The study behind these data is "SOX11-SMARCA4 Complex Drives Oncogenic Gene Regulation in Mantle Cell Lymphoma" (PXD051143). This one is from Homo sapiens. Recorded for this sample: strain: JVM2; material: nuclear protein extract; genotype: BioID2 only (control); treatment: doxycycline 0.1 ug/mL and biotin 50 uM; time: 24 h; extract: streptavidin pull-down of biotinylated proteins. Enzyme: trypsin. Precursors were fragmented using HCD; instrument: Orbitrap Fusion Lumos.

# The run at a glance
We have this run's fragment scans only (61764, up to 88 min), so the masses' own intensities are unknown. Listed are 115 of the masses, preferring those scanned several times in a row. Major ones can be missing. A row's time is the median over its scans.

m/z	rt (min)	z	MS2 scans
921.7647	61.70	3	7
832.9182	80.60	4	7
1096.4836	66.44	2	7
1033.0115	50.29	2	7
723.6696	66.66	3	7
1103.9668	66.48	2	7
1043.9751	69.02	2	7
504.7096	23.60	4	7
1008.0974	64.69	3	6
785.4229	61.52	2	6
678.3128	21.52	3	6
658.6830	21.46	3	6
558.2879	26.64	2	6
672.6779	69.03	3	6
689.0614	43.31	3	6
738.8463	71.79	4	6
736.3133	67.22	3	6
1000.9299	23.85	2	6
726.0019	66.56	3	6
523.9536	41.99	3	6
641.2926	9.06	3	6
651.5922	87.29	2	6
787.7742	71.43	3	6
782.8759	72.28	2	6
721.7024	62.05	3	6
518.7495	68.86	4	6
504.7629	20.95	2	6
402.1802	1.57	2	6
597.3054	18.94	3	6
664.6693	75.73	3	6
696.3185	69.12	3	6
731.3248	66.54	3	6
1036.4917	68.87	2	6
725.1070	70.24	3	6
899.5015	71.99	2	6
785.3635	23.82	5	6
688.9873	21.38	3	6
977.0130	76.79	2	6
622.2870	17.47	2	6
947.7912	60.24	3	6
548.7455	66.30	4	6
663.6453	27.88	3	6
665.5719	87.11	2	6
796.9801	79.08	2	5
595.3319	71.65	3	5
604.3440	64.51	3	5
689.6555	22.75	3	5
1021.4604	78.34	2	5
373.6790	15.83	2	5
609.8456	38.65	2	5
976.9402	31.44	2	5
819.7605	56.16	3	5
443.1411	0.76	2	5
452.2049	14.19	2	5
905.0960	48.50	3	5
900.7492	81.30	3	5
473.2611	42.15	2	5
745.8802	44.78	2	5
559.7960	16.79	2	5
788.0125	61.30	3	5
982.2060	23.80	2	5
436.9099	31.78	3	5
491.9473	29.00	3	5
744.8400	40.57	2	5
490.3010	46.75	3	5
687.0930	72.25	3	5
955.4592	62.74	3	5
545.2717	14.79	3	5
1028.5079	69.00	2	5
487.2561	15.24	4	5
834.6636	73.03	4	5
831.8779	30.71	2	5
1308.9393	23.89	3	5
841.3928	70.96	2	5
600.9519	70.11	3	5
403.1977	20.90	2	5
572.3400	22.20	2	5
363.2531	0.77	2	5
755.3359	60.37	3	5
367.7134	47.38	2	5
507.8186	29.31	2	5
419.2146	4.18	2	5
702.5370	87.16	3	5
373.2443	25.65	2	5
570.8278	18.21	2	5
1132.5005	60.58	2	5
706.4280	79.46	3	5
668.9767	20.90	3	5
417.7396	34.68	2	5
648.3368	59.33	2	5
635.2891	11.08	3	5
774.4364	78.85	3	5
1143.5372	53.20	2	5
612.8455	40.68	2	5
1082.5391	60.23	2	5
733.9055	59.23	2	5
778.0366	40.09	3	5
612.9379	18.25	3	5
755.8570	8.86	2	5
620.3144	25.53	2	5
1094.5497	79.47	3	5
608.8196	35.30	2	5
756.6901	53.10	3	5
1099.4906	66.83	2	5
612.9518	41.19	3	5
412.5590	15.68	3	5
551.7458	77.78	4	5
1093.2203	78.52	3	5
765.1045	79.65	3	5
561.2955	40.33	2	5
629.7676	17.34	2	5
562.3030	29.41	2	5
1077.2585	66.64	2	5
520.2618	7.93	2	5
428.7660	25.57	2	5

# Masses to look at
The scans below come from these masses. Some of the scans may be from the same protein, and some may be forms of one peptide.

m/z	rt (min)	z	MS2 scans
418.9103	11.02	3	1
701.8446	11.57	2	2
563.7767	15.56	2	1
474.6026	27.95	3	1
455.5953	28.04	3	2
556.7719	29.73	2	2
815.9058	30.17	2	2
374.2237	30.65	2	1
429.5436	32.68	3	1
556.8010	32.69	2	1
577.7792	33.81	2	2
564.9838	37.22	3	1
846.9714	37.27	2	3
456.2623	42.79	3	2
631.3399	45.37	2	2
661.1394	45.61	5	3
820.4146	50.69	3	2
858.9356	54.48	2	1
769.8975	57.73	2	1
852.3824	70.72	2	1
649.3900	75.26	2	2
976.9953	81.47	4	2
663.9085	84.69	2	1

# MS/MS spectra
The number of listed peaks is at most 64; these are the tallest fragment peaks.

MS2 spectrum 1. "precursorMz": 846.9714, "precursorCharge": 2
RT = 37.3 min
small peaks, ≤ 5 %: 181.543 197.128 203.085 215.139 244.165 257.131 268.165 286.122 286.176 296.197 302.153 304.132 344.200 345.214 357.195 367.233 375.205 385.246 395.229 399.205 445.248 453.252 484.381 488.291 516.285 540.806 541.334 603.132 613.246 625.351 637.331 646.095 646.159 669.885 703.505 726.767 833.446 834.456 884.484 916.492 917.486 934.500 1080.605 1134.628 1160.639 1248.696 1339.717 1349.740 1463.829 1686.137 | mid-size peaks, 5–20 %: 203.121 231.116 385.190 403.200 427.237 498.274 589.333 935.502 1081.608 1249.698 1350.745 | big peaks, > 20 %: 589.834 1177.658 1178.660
Assignment: MVITAPPVTNQPVTPK, probability 0.99
Assignments:
1177.658  y11
589.333  y11²⁺
231.116  b2
427.237  b4-H2O
498.274  b5-H2O
203.121  a2
1080.605  y10
884.484  y8
344.200  b3
268.165  int ITA-H2O
244.165  y2
637.331  int PPVTNQ
541.334  y5
445.248  b4
1349.740  y13
1160.639  y11-NH3
1248.696  y12
488.291  a5
516.285  b5
540.806  y10²⁺
385.246  int VITA
286.176  int ITA
395.229  int PPVT
345.214  y3

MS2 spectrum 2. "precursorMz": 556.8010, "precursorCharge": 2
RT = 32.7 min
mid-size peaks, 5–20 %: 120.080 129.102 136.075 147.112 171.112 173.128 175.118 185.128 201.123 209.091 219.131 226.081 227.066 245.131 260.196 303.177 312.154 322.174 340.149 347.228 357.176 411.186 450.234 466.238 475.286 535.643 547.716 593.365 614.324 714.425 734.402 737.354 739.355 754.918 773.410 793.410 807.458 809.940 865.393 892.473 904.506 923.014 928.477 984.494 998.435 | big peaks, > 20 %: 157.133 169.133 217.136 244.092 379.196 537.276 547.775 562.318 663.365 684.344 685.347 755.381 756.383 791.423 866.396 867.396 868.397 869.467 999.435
Assignment: [Gln->pyro-Glu]-QPLGATSGASLK, probability 0.99
Assignments:
663.365  y7
379.196  b4
791.423  y9
562.318  y6
734.402  y8
129.102  y1-H2O
147.112  y1
475.286  y5
260.196  y2
347.228  y3
209.091  b2
773.410  y9-H2O
450.234  b5
904.506  y10
322.174  b3
Probable second peptide in the scan: QDIAFAYQR [z=2] - y1 175.118, b2 244.092, y2 303.177, b3 357.176, y3 466.238, y4 537.276, y5 684.344, y6 755.381

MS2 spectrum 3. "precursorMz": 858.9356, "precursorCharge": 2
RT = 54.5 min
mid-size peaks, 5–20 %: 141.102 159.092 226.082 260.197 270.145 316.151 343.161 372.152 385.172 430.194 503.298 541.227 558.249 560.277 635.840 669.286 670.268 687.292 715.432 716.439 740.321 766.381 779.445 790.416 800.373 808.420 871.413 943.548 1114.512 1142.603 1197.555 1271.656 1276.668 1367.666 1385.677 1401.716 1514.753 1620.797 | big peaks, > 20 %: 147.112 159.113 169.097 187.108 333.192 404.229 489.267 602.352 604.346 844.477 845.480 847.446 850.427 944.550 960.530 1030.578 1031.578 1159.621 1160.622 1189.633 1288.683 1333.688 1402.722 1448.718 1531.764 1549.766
Assignment: SVENQESVEIINDLK, probability 0.99
Assignments:
1030.578  y9
850.427  precursor-NH3²⁺
489.267  y4
845.480  y7 13C
159.113  a2
844.477  y7
1159.621  y10
602.352  y5
169.097  b2-H2O
187.108  b2
147.112  y1
316.151  b3
943.548  y8
541.227  b5-NH3
669.286  b6-H2O
687.292  b6
1142.603  y10-NH3
670.268  b6-NH3
1401.716  y12
260.197  y2
715.432  y6
430.194  b4
372.152  int ENQ
558.249  b5
343.161  int VEN

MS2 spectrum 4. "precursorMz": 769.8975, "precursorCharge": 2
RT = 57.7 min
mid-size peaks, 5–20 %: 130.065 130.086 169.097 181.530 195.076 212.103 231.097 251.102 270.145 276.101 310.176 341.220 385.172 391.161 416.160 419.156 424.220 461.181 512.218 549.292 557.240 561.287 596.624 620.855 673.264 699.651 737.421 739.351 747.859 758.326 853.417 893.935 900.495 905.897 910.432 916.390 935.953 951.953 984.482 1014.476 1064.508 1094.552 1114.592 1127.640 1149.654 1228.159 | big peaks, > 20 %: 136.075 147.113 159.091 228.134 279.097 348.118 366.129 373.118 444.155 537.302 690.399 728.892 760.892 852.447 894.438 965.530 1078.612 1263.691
Assignment: QM[Oxidation]NAIIDTVINYK, probability 0.99
Assignments:
965.530  y8
760.892  precursor-H2O²⁺
136.075  imm Y
1078.612  y9
444.155  b4-NH3
852.447  y7
1263.691  y11
373.118  b3-NH3
147.113  y1
537.302  y4
228.134  int IN
310.176  y2
737.421  y6
424.220  y3
557.240  b5-NH3
276.101  b2
1149.654  y10
130.086  y1-NH3
984.482  b9-H2O
461.181  b4
212.103  b2-CH4SO

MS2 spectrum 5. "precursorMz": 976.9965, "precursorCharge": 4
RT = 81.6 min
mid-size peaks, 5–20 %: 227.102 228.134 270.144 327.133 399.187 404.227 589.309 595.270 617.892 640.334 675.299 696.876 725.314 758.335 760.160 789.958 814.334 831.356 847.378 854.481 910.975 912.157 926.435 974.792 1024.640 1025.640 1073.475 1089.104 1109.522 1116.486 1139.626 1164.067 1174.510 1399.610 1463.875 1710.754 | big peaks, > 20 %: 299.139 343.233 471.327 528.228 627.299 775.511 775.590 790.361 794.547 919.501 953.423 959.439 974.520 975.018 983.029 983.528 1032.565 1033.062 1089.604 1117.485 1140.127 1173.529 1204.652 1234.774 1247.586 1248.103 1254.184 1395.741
Assignment: YYPTAEEVYGPEVETIVQEEDTQPLTEPIIKPVK, probability 0.99
Assignments:
1234.774  y11
1033.062  y18²⁺ 13C
983.528  y17²⁺ 13C
1032.565  y18²⁺
953.423  b8
299.139  a2
1140.127  y20²⁺ 13C
975.018  y17-NH3²⁺ 13C
794.547  y7
343.233  y3
983.029  y17²⁺
528.228  int PTAEE
1117.485  b9 13C
974.520  y17-NH3²⁺
627.299  int PTAEEV
1089.604  y19²⁺ 13C
471.327  y4
1116.486  b9
399.187  int PTAE
1139.626  y20²⁺
1025.640  y9 13C
1399.610  b12
725.314  b6
1089.104  y19²⁺
854.481  y15²⁺
1024.640  y9
617.892  y11²⁺
270.144  int PTA
1710.754  b15-H2O
789.958  y14²⁺
327.133  b2
1463.875  y13

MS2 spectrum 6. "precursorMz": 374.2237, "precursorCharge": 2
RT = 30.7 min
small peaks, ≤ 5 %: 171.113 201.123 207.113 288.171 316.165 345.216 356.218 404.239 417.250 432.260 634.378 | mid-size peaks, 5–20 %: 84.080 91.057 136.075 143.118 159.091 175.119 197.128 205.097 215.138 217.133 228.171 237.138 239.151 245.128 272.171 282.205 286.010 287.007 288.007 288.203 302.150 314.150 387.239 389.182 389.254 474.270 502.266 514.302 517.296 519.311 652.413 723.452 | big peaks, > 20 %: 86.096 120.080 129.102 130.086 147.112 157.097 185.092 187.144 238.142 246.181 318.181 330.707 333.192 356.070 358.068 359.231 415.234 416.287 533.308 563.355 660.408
Assignment: SPFGIVK, probability 0.99
Assignments:
563.355  y5
330.707  y6²⁺
416.287  y4
157.097  a2
147.112  y1
86.096  imm L/I
129.102  y1-H2O
246.181  y2
120.080  imm F
318.181  int FGI
415.234  int PFGI
185.092  b2
660.408  y6
130.086  y1-NH3
217.133  int PF-CO
302.150  int PFG
84.080  imm K-NH3
514.302  int PFGIV
245.128  int PF
474.270  a5
205.097  int FG
389.182  b4
143.118  int GI-CO
502.266  b5
228.171  y2-H2O
314.150  b3-H2O
417.250  int FGIV
171.113  int GI

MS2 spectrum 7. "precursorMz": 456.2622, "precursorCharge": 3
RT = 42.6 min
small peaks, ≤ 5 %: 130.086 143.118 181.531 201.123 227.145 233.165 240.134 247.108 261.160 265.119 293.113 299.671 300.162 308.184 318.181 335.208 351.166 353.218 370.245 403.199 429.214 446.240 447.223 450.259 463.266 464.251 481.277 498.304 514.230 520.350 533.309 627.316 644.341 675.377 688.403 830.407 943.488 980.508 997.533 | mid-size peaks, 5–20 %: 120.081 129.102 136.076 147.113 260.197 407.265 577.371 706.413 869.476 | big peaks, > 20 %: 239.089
Assignment: QKLQYEGIFIK, probability 0.99
Assignments:
577.371  y5
136.076  imm Y
407.265  y3
706.413  y6
120.081  b2-H2O²⁺
147.113  y1
129.102  y1-H2O
260.197  y2
869.476  y7
318.181  int GIF
688.403  y6-H2O
481.277  b4-NH3
353.218  b3-NH3
130.086  y1-NH3
240.134  b2-NH3
644.341  b5-NH3
233.165  int IF-CO
370.245  b3
450.259  precursor-H2O³⁺
520.350  y4
980.508  y8-NH3
997.533  y8
447.223  int EGIF
533.309  int KLQY
830.407  b7-NH3
943.488  b8-NH3
261.160  int IF
498.304  b4
265.119  int YE-CO
293.113  int YE

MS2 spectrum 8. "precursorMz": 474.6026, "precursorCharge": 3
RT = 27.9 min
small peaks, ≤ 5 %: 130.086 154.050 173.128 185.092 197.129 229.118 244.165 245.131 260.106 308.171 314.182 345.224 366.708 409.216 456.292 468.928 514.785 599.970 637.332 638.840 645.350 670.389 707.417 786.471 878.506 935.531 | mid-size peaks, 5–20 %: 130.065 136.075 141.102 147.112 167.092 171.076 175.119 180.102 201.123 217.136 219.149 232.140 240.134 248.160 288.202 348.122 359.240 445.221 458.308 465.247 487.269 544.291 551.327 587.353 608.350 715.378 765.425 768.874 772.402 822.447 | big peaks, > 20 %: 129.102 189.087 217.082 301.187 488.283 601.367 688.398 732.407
Assignment: KQMVIDVLH[Carbamidomethyl]PGK, probability 0.20; alternatively KQM[Carbamidomethyl]VIDVLHPGK, probability 0.15
Assignments under the best match:
301.187  y3
129.102  y1-H2O
822.447  y7
147.112  y1
608.350  y5
487.269  b4
715.378  b6
240.134  b2-NH3
707.417  y6
935.531  y8
468.928  precursor-NH3³⁺
130.086  y1-NH3
638.840  y11-NH3²⁺

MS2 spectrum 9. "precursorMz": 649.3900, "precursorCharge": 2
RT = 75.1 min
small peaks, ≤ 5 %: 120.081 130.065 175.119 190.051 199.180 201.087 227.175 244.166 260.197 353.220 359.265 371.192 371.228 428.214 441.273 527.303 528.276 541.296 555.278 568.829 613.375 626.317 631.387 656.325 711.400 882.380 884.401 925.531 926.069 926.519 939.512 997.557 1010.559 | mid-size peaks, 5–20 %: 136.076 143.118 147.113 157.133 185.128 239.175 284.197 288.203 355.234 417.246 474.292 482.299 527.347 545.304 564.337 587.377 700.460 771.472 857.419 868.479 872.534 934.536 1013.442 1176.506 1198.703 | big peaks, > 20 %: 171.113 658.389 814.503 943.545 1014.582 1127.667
Assignment: VAIAENLLDVIK, probability 0.99
Assignments:
1014.582  y9
943.545  y8
1127.667  y10
814.503  y7
171.113  b2
284.197  b3
1198.703  y11
587.377  y5
474.292  y4
143.118  a2
700.460  y6
185.128  int AI
157.133  int AI-CO
564.337  y10²⁺
147.113  y1
355.234  b4
925.531  y8-H2O
939.512  b9
260.197  y2
359.265  y3
428.214  int IAEN
997.557  y9-NH3
201.087  int AE
227.175  int LL
711.400  b7
441.273  int LLDV
926.519  y8-NH3
199.180  int LL-CO
Probable second peptide in the scan: TPEQVAEEEYLLQELR [z=3] - y1 175.119, y2 288.203, y3 417.246, y4 545.304, b5 555.278, b6 626.317, y5 658.389, y6 771.472, b8 884.401, y7 934.536, b9 1013.442, b10 1176.506

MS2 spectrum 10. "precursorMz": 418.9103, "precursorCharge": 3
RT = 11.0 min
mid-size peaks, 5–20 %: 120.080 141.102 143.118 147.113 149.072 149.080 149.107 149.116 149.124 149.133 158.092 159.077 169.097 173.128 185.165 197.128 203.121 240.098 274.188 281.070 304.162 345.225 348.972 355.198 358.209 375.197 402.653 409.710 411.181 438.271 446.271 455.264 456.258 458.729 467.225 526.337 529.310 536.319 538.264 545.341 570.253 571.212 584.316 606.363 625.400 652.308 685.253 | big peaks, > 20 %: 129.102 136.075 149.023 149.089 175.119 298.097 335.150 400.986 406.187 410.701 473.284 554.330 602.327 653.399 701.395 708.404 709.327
Assignment: KATGPVVEQAVR, probability 0.99
Assignments:
175.119  y1
602.327  y5
554.330  b6
473.284  y4
701.395  y6
653.399  b7
345.225  y3
358.209  b4
274.188  y2
584.316  y5-H2O
455.264  b5
158.092  y1-NH3
526.337  a6
355.198  int TGPV
536.319  b6-H2O
625.400  a7
456.258  y4-NH3
Probable second peptide in the scan: C[Carbamidomethyl]HLC[Carbamidomethyl]NYAC[Carbamidomethyl]R [z=3] - b2 298.097, y2 335.150, y3 406.187, b3 411.181, b4 571.212, b5 685.253

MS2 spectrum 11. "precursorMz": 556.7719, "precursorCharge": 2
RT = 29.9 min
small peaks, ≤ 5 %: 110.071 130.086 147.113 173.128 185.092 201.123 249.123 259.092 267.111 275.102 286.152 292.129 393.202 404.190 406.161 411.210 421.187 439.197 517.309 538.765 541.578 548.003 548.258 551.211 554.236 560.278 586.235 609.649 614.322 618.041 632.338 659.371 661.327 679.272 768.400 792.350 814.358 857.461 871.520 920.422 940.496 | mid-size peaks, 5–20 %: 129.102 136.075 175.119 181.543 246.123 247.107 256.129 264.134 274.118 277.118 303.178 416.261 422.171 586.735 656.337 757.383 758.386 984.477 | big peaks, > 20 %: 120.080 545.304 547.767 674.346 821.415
Assignment: QYFEEIQR, probability 0.99
Assignments:
547.767  precursor-H2O²⁺
821.415  y6
674.346  y5
545.304  y4
120.080  imm F
416.261  y3
175.119  y1
136.075  imm Y
264.134  a2
984.477  y7
274.118  b2-H2O
656.337  y5-H2O
303.178  y2
277.118  int FE
422.171  b3-NH3
548.258  precursor-NH3²⁺
411.210  y6²⁺
679.272  b5-H2O
275.102  b2-NH3
259.092  int EE
421.187  b3-H2O
406.161  int FEE
292.129  b2
249.123  int FE-CO
792.350  b6-H2O
439.197  b3
286.152  y2-NH3
551.211  b4-NH3
920.422  b7-H2O

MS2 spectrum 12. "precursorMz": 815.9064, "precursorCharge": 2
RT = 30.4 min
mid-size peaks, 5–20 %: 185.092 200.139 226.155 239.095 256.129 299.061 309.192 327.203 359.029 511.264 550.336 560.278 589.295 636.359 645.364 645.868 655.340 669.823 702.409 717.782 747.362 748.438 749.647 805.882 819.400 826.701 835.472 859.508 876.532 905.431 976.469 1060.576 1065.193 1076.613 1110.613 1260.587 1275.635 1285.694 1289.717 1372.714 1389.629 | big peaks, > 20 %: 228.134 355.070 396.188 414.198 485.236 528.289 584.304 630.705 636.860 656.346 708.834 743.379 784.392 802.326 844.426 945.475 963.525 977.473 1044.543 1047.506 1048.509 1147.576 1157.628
Assignment: [Acetyl]-AAATGAVAASAASGQAEGK, probability 0.99
Assignments:
485.236  b6
414.198  b5
1047.506  y12
396.188  b5-H2O
584.304  b7
228.134  a3
905.431  y10
976.469  y11
655.340  b8
589.295  y6
747.362  y8
256.129  b3
185.092  b2
Probable second peptide in the scan: QVVPKPINPTSQIVTTSQPQQR [z=3] - b3 327.203, y4 528.289, y5 656.346, y6 743.379, y7 844.426, b8 876.532, y8 945.475, y9 1044.543, y10 1157.628, b12 1289.717, y12 1372.714

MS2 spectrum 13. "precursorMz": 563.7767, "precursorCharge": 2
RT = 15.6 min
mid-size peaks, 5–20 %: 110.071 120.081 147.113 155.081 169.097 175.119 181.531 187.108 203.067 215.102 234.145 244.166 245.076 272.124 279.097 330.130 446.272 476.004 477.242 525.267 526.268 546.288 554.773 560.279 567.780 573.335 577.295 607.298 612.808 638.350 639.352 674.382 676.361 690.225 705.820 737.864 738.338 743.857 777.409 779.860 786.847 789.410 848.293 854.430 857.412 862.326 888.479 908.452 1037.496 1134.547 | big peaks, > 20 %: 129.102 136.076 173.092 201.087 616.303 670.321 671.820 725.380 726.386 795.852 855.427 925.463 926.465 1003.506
Assignment: not identified
Several fragments fit a peptide of similar m/z: AEAESLYQSK [z=2] - y1 147.113, b2 201.087, y2 234.145, b3 272.124, y4 525.267, y5 638.350, y6 725.380, y7 854.430, y8 925.463

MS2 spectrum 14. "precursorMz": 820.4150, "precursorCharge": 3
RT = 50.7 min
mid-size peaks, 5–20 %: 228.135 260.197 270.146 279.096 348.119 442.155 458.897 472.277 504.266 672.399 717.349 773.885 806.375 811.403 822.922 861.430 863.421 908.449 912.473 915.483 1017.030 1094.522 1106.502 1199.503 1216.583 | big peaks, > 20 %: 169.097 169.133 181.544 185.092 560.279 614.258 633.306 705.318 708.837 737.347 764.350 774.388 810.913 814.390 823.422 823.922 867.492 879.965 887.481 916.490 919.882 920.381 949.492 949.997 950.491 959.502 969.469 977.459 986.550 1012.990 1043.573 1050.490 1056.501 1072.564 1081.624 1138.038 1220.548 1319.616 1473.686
Assignment: TKLESLSQVGPVNENVMEEDLK, probability 0.99
Assignments:
1220.548  y10
764.350  y6
977.459  y8
1043.573  b10
986.550  b9
708.837  y12²⁺
1473.686  y13
887.481  b8
737.347  y13²⁺
633.306  y5
1050.490  y19-NH3²⁺
1319.616  y11
1106.502  y9
672.399  b6
504.266  y4
260.197  y2
472.277  b4
863.421  y7

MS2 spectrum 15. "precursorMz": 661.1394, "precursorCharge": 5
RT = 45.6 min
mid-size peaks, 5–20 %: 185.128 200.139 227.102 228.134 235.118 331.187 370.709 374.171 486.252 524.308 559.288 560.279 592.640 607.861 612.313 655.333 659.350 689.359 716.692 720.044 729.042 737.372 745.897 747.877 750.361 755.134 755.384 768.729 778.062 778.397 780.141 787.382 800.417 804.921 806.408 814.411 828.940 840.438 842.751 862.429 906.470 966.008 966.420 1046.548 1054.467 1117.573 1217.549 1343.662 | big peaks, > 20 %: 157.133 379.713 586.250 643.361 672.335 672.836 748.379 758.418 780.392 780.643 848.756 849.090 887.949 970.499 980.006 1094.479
Assignment: ALTAGQNRPHPPHIPSHFPEFPDPHTYIK, probability 0.90
Assignments:
379.713  y6²⁺
849.090  b23³⁺ 13C
643.361  y5-H2O
848.756  b23³⁺
758.418  y6
970.499  y8
157.133  a2
672.836  y11²⁺ 13C
586.250  int PEFPD
672.335  y11²⁺
980.006  b18²⁺
374.171  int FPE
906.470  b17²⁺
185.128  b2
1343.662  y11
778.397  b21³⁺ 13C
745.897  b14²⁺
689.359  b13²⁺
524.308  y4
1046.548  b10
370.709  y6-H2O²⁺
729.042  b20³⁺
227.102  int PE
235.118  int PH
778.062  b21³⁺
1117.573  y9
559.288  y9²⁺
828.940  b16-H2O²⁺
331.187  y5²⁺
612.313  b12-NH3²⁺

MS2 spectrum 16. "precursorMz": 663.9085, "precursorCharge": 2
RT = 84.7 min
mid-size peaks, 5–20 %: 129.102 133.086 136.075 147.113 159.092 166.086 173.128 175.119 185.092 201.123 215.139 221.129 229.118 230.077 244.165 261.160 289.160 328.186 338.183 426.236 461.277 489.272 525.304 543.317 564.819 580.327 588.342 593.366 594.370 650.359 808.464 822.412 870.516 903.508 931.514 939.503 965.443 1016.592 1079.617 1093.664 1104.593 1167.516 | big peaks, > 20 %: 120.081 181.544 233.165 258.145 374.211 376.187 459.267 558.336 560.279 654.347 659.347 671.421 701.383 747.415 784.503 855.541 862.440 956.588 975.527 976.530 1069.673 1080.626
Assignment: SAVLTALIVGLGGR, probability 0.99
Assignments:
956.588  y10
855.541  y9
784.503  y8
1069.673  y11
558.336  y6
671.421  y7
459.267  y5
258.145  b3
175.119  y1
525.304  b6-H2O
543.317  b6
289.160  y3

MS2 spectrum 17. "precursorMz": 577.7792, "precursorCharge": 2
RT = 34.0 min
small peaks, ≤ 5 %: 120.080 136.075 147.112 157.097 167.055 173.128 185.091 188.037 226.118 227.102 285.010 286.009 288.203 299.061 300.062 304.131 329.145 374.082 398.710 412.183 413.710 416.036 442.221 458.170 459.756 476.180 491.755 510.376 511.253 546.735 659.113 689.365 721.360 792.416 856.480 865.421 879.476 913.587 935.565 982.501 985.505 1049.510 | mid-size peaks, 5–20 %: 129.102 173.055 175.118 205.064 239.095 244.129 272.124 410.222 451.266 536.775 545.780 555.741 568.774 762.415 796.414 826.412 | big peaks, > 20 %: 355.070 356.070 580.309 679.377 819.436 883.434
Assignment: DGVGM[Oxidation]VEYLR, probability 0.99
Assignments:
883.434  y7
819.436  y7-CH4SO
679.377  y5
580.309  y4
826.412  y6
451.266  y3
244.129  a3
545.780  precursor-CH4SO²⁺
175.118  y1
410.222  y7-CH4SO²⁺
762.415  y6-CH4SO
272.124  b3
568.774  precursor-H2O²⁺
173.055  b2
205.064  int GM[Oxidation]
129.102  int GV-CO
288.203  y2
136.075  imm Y
329.145  b4
491.755  y8²⁺
511.253  b6-CH4SO
304.131  int VGM[Oxidation]
459.756  y8-CH4SO²⁺
458.170  b5-H2O
413.710  y6²⁺
476.180  b5
412.183  b5-CH4SO
442.221  y7²⁺
157.097  int GV
982.501  y8
865.421  y7-H2O

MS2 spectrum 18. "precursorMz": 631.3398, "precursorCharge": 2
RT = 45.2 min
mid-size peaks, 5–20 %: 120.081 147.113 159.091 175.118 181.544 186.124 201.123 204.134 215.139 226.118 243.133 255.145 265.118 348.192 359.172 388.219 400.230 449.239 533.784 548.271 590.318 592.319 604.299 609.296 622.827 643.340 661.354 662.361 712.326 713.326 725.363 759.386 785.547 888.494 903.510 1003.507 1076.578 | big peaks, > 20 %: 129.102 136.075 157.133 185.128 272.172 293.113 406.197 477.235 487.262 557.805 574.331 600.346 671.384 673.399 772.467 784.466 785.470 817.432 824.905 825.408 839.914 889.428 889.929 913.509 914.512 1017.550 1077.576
Assignment: FPNMVVAQVTR, probability 0.99
Assignments:
673.399  y6
1017.550  y9
772.467  y7
557.805  y10²⁺
574.331  y5
120.081  imm F
903.510  y8
175.118  y1
359.172  b3
622.827  precursor-NH3²⁺
759.386  b7
Probable second peptide in the scan: AIYELAISQPR [z=2] - b2 185.128, y2 272.172, b3 348.192, y3 400.230, b4 477.235, y4 487.262, b5 590.318, y5 600.346, b6 661.354, y6 671.384, y7 784.466, y8 913.509, y9 1076.578

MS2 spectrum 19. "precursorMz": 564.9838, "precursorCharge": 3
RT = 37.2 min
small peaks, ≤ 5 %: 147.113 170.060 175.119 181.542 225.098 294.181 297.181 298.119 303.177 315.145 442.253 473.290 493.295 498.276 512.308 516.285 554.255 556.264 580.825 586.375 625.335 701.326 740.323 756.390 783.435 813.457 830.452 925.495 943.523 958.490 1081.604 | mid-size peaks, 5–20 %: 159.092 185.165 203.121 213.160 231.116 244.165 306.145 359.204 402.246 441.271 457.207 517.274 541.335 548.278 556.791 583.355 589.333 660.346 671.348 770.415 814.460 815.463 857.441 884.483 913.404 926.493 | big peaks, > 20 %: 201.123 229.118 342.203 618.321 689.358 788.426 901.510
Same neutral mass as scan 1, in a different charge state and at about the same time. Shared peaks include scan 1's b2, b5, y2, y5, y8 and y11²⁺.
Assignment: MVITAPPVTNQPVTPK, probability 0.90
Assignments:
884.483  y8
541.335  y5
589.333  y11²⁺
203.121  a2
244.165  y2
231.116  b2
783.435  y7
516.285  b5
580.825  y11-NH3²⁺
147.113  y1
498.276  b5-H2O

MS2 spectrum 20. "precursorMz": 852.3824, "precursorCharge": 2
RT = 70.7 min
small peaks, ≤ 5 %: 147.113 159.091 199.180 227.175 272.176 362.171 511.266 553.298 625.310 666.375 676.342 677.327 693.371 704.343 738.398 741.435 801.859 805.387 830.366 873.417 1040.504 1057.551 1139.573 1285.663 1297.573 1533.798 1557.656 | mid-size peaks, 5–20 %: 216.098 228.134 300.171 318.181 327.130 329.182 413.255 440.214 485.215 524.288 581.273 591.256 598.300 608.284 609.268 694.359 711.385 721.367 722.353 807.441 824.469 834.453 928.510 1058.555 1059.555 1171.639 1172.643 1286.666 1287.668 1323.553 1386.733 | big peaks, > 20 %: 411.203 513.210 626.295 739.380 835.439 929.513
Assignment: no confident match

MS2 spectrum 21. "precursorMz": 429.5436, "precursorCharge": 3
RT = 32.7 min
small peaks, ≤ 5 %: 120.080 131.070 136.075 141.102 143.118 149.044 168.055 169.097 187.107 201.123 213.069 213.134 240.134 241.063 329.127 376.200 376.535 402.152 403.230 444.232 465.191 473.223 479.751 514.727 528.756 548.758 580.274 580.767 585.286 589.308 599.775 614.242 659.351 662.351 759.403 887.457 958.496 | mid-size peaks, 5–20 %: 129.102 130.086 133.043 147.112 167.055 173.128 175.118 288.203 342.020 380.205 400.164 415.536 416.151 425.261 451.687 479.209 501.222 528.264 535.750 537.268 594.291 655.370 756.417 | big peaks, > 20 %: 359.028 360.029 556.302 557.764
Assignment: C[Carbamidomethyl]PAAMTVMHLR, probability 0.99
Assignments:
556.302  y4
425.261  y3
756.417  y6
655.370  y5
288.203  y2
175.118  y1
400.164  b4
133.043  a1
887.457  y7
614.242  b6-H2O
329.127  b3
376.535  y10³⁺ 13C
240.134  int PAA
213.134  y3²⁺
376.200  y10³⁺
958.496  y8
444.232  y7²⁺
479.751  y8²⁺

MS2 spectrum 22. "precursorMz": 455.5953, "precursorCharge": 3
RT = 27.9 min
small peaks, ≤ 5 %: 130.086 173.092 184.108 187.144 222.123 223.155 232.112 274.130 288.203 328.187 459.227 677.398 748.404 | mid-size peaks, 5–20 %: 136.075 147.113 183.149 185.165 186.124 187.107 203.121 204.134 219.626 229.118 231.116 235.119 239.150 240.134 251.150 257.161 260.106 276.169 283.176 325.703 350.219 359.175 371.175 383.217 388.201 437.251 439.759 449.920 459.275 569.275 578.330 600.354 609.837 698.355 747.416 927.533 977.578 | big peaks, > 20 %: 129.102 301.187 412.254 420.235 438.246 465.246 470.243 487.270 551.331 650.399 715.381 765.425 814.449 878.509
Assignment: KQMVIDVLHPGK, probability 0.99
Assignments:
301.187  y3
765.425  y7
487.270  b4
715.381  b6
129.102  y1-H2O
878.509  y8
551.331  y5
438.246  y4
465.246  int DVLH
650.399  y6
420.235  y4-H2O
814.449  b7
470.243  b4-NH3
927.533  b8
388.201  b3
203.121  int MV-CO
235.119  int HP
204.134  y2
600.354  b5
359.175  int QMV
350.219  int VLH
698.355  b6-NH3
240.134  b2-NH3
977.578  y9
147.113  y1
219.626  y4²⁺
251.150  int LH
260.106  int QM
609.837  b11²⁺
239.150  b2-H2O
229.118  int ID
283.176  y3-H2O
325.703  y6²⁺
371.175  b3-NH3
257.161  b2
231.116  int MV
459.275  a4
747.416  y7-H2O
187.107  y2-NH3
449.920  precursor-NH3³⁺
276.169  y5²⁺
439.759  y8²⁺
383.217  y7²⁺
186.124  y2-H2O
130.086  y1-NH3
328.187  int VID
748.404  y7-NH3
232.112  int QM-CO
459.227  int MVID
223.155  int LH-CO

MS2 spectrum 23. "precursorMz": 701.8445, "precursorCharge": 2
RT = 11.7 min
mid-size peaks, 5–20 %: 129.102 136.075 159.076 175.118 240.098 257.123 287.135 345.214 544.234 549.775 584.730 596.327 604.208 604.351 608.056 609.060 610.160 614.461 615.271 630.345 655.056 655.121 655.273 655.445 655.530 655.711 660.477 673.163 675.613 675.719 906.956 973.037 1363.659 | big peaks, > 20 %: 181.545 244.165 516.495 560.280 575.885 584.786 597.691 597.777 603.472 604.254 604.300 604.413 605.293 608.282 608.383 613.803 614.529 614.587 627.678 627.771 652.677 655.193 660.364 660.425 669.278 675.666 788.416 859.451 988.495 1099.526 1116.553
Assignment: SAQQEASADVATPK, probability 0.99
Assignments:
988.495  y10
859.451  y9
1116.553  y11
788.416  y8
613.803  y12-H2O²⁺
244.165  y2
1099.526  y11-NH3
345.214  y3
549.775  y11-H2O²⁺
129.102  y1-H2O
159.076  b2
630.345  y6
615.271  b6
544.234  b5
287.135  b3

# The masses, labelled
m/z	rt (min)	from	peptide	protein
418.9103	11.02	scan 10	KATGPVVEQAVR	DDX56
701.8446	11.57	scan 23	SAQQEASADVATPK	AHCTF1
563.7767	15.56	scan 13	no label	-
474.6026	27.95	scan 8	KQMVIDVLH[Carbamidomethyl]PGK (only a guess)	RPS24, if the peptide is right
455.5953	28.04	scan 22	KQMVIDVLHPGK	RPS24
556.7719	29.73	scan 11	QYFEEIQR	NCOA5
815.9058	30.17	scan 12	[Acetyl]-AAATGAVAASAASGQAEGK	SLTM
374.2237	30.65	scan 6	SPFGIVK	ZNF638
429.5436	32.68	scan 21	C[Carbamidomethyl]PAAMTVMHLR	BMI1
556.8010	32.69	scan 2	[Gln->pyro-Glu]-QPLGATSGASLK	NCOA5
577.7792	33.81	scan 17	DGVGM[Oxidation]VEYLR	SRSF9
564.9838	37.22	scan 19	MVITAPPVTNQPVTPK	TAF8
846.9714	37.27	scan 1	MVITAPPVTNQPVTPK	TAF8
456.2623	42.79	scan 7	QKLQYEGIFIK	SF3A1
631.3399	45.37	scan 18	FPNMVVAQVTR	GTF2H4
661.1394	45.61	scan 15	ALTAGQNRPHPPHIPSHFPEFPDPHTYIK	TAF8
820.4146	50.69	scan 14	TKLESLSQVGPVNENVMEEDLK	ZNF638
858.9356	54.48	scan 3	SVENQESVEIINDLK	AHCTF1
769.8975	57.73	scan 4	QM[Oxidation]NAIIDTVINYK	SMARCA2
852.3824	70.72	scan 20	no label	-
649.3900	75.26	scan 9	VAIAENLLDVIK	AHCTF1
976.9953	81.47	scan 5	YYPTAEEVYGPEVETIVQEEDTQPLTEPIIKPVK	EFTUD2
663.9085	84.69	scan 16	SAVLTALIVGLGGR	SMC6

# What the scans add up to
- Scans 1, 15 and 19: 2 peptides of Transcription initiation factor TFIID subunit 8 (TAF8, Q7Z7C8). These scans cover residues 117-161 of its 310 residues.
- Scans 2 and 11: 2 peptides of Nuclear receptor coactivator 5 (NCOA5, Q9HCD5). These scans cover residues 183-190 and 389-400 of its 579 residues.
- Scans 3, 9 and 23: 3 peptides of Protein ELYS (AHCTF1, Q8WYP5). These scans cover residues 1666-1677, 1753-1766 and 1878-1892 of its 2266 residues.
- Scans 6 and 14: 2 peptides of Zinc finger protein 638 (ZNF638, Q14966). These scans cover residues 383-389 and 1819-1840 of its 1978 residues.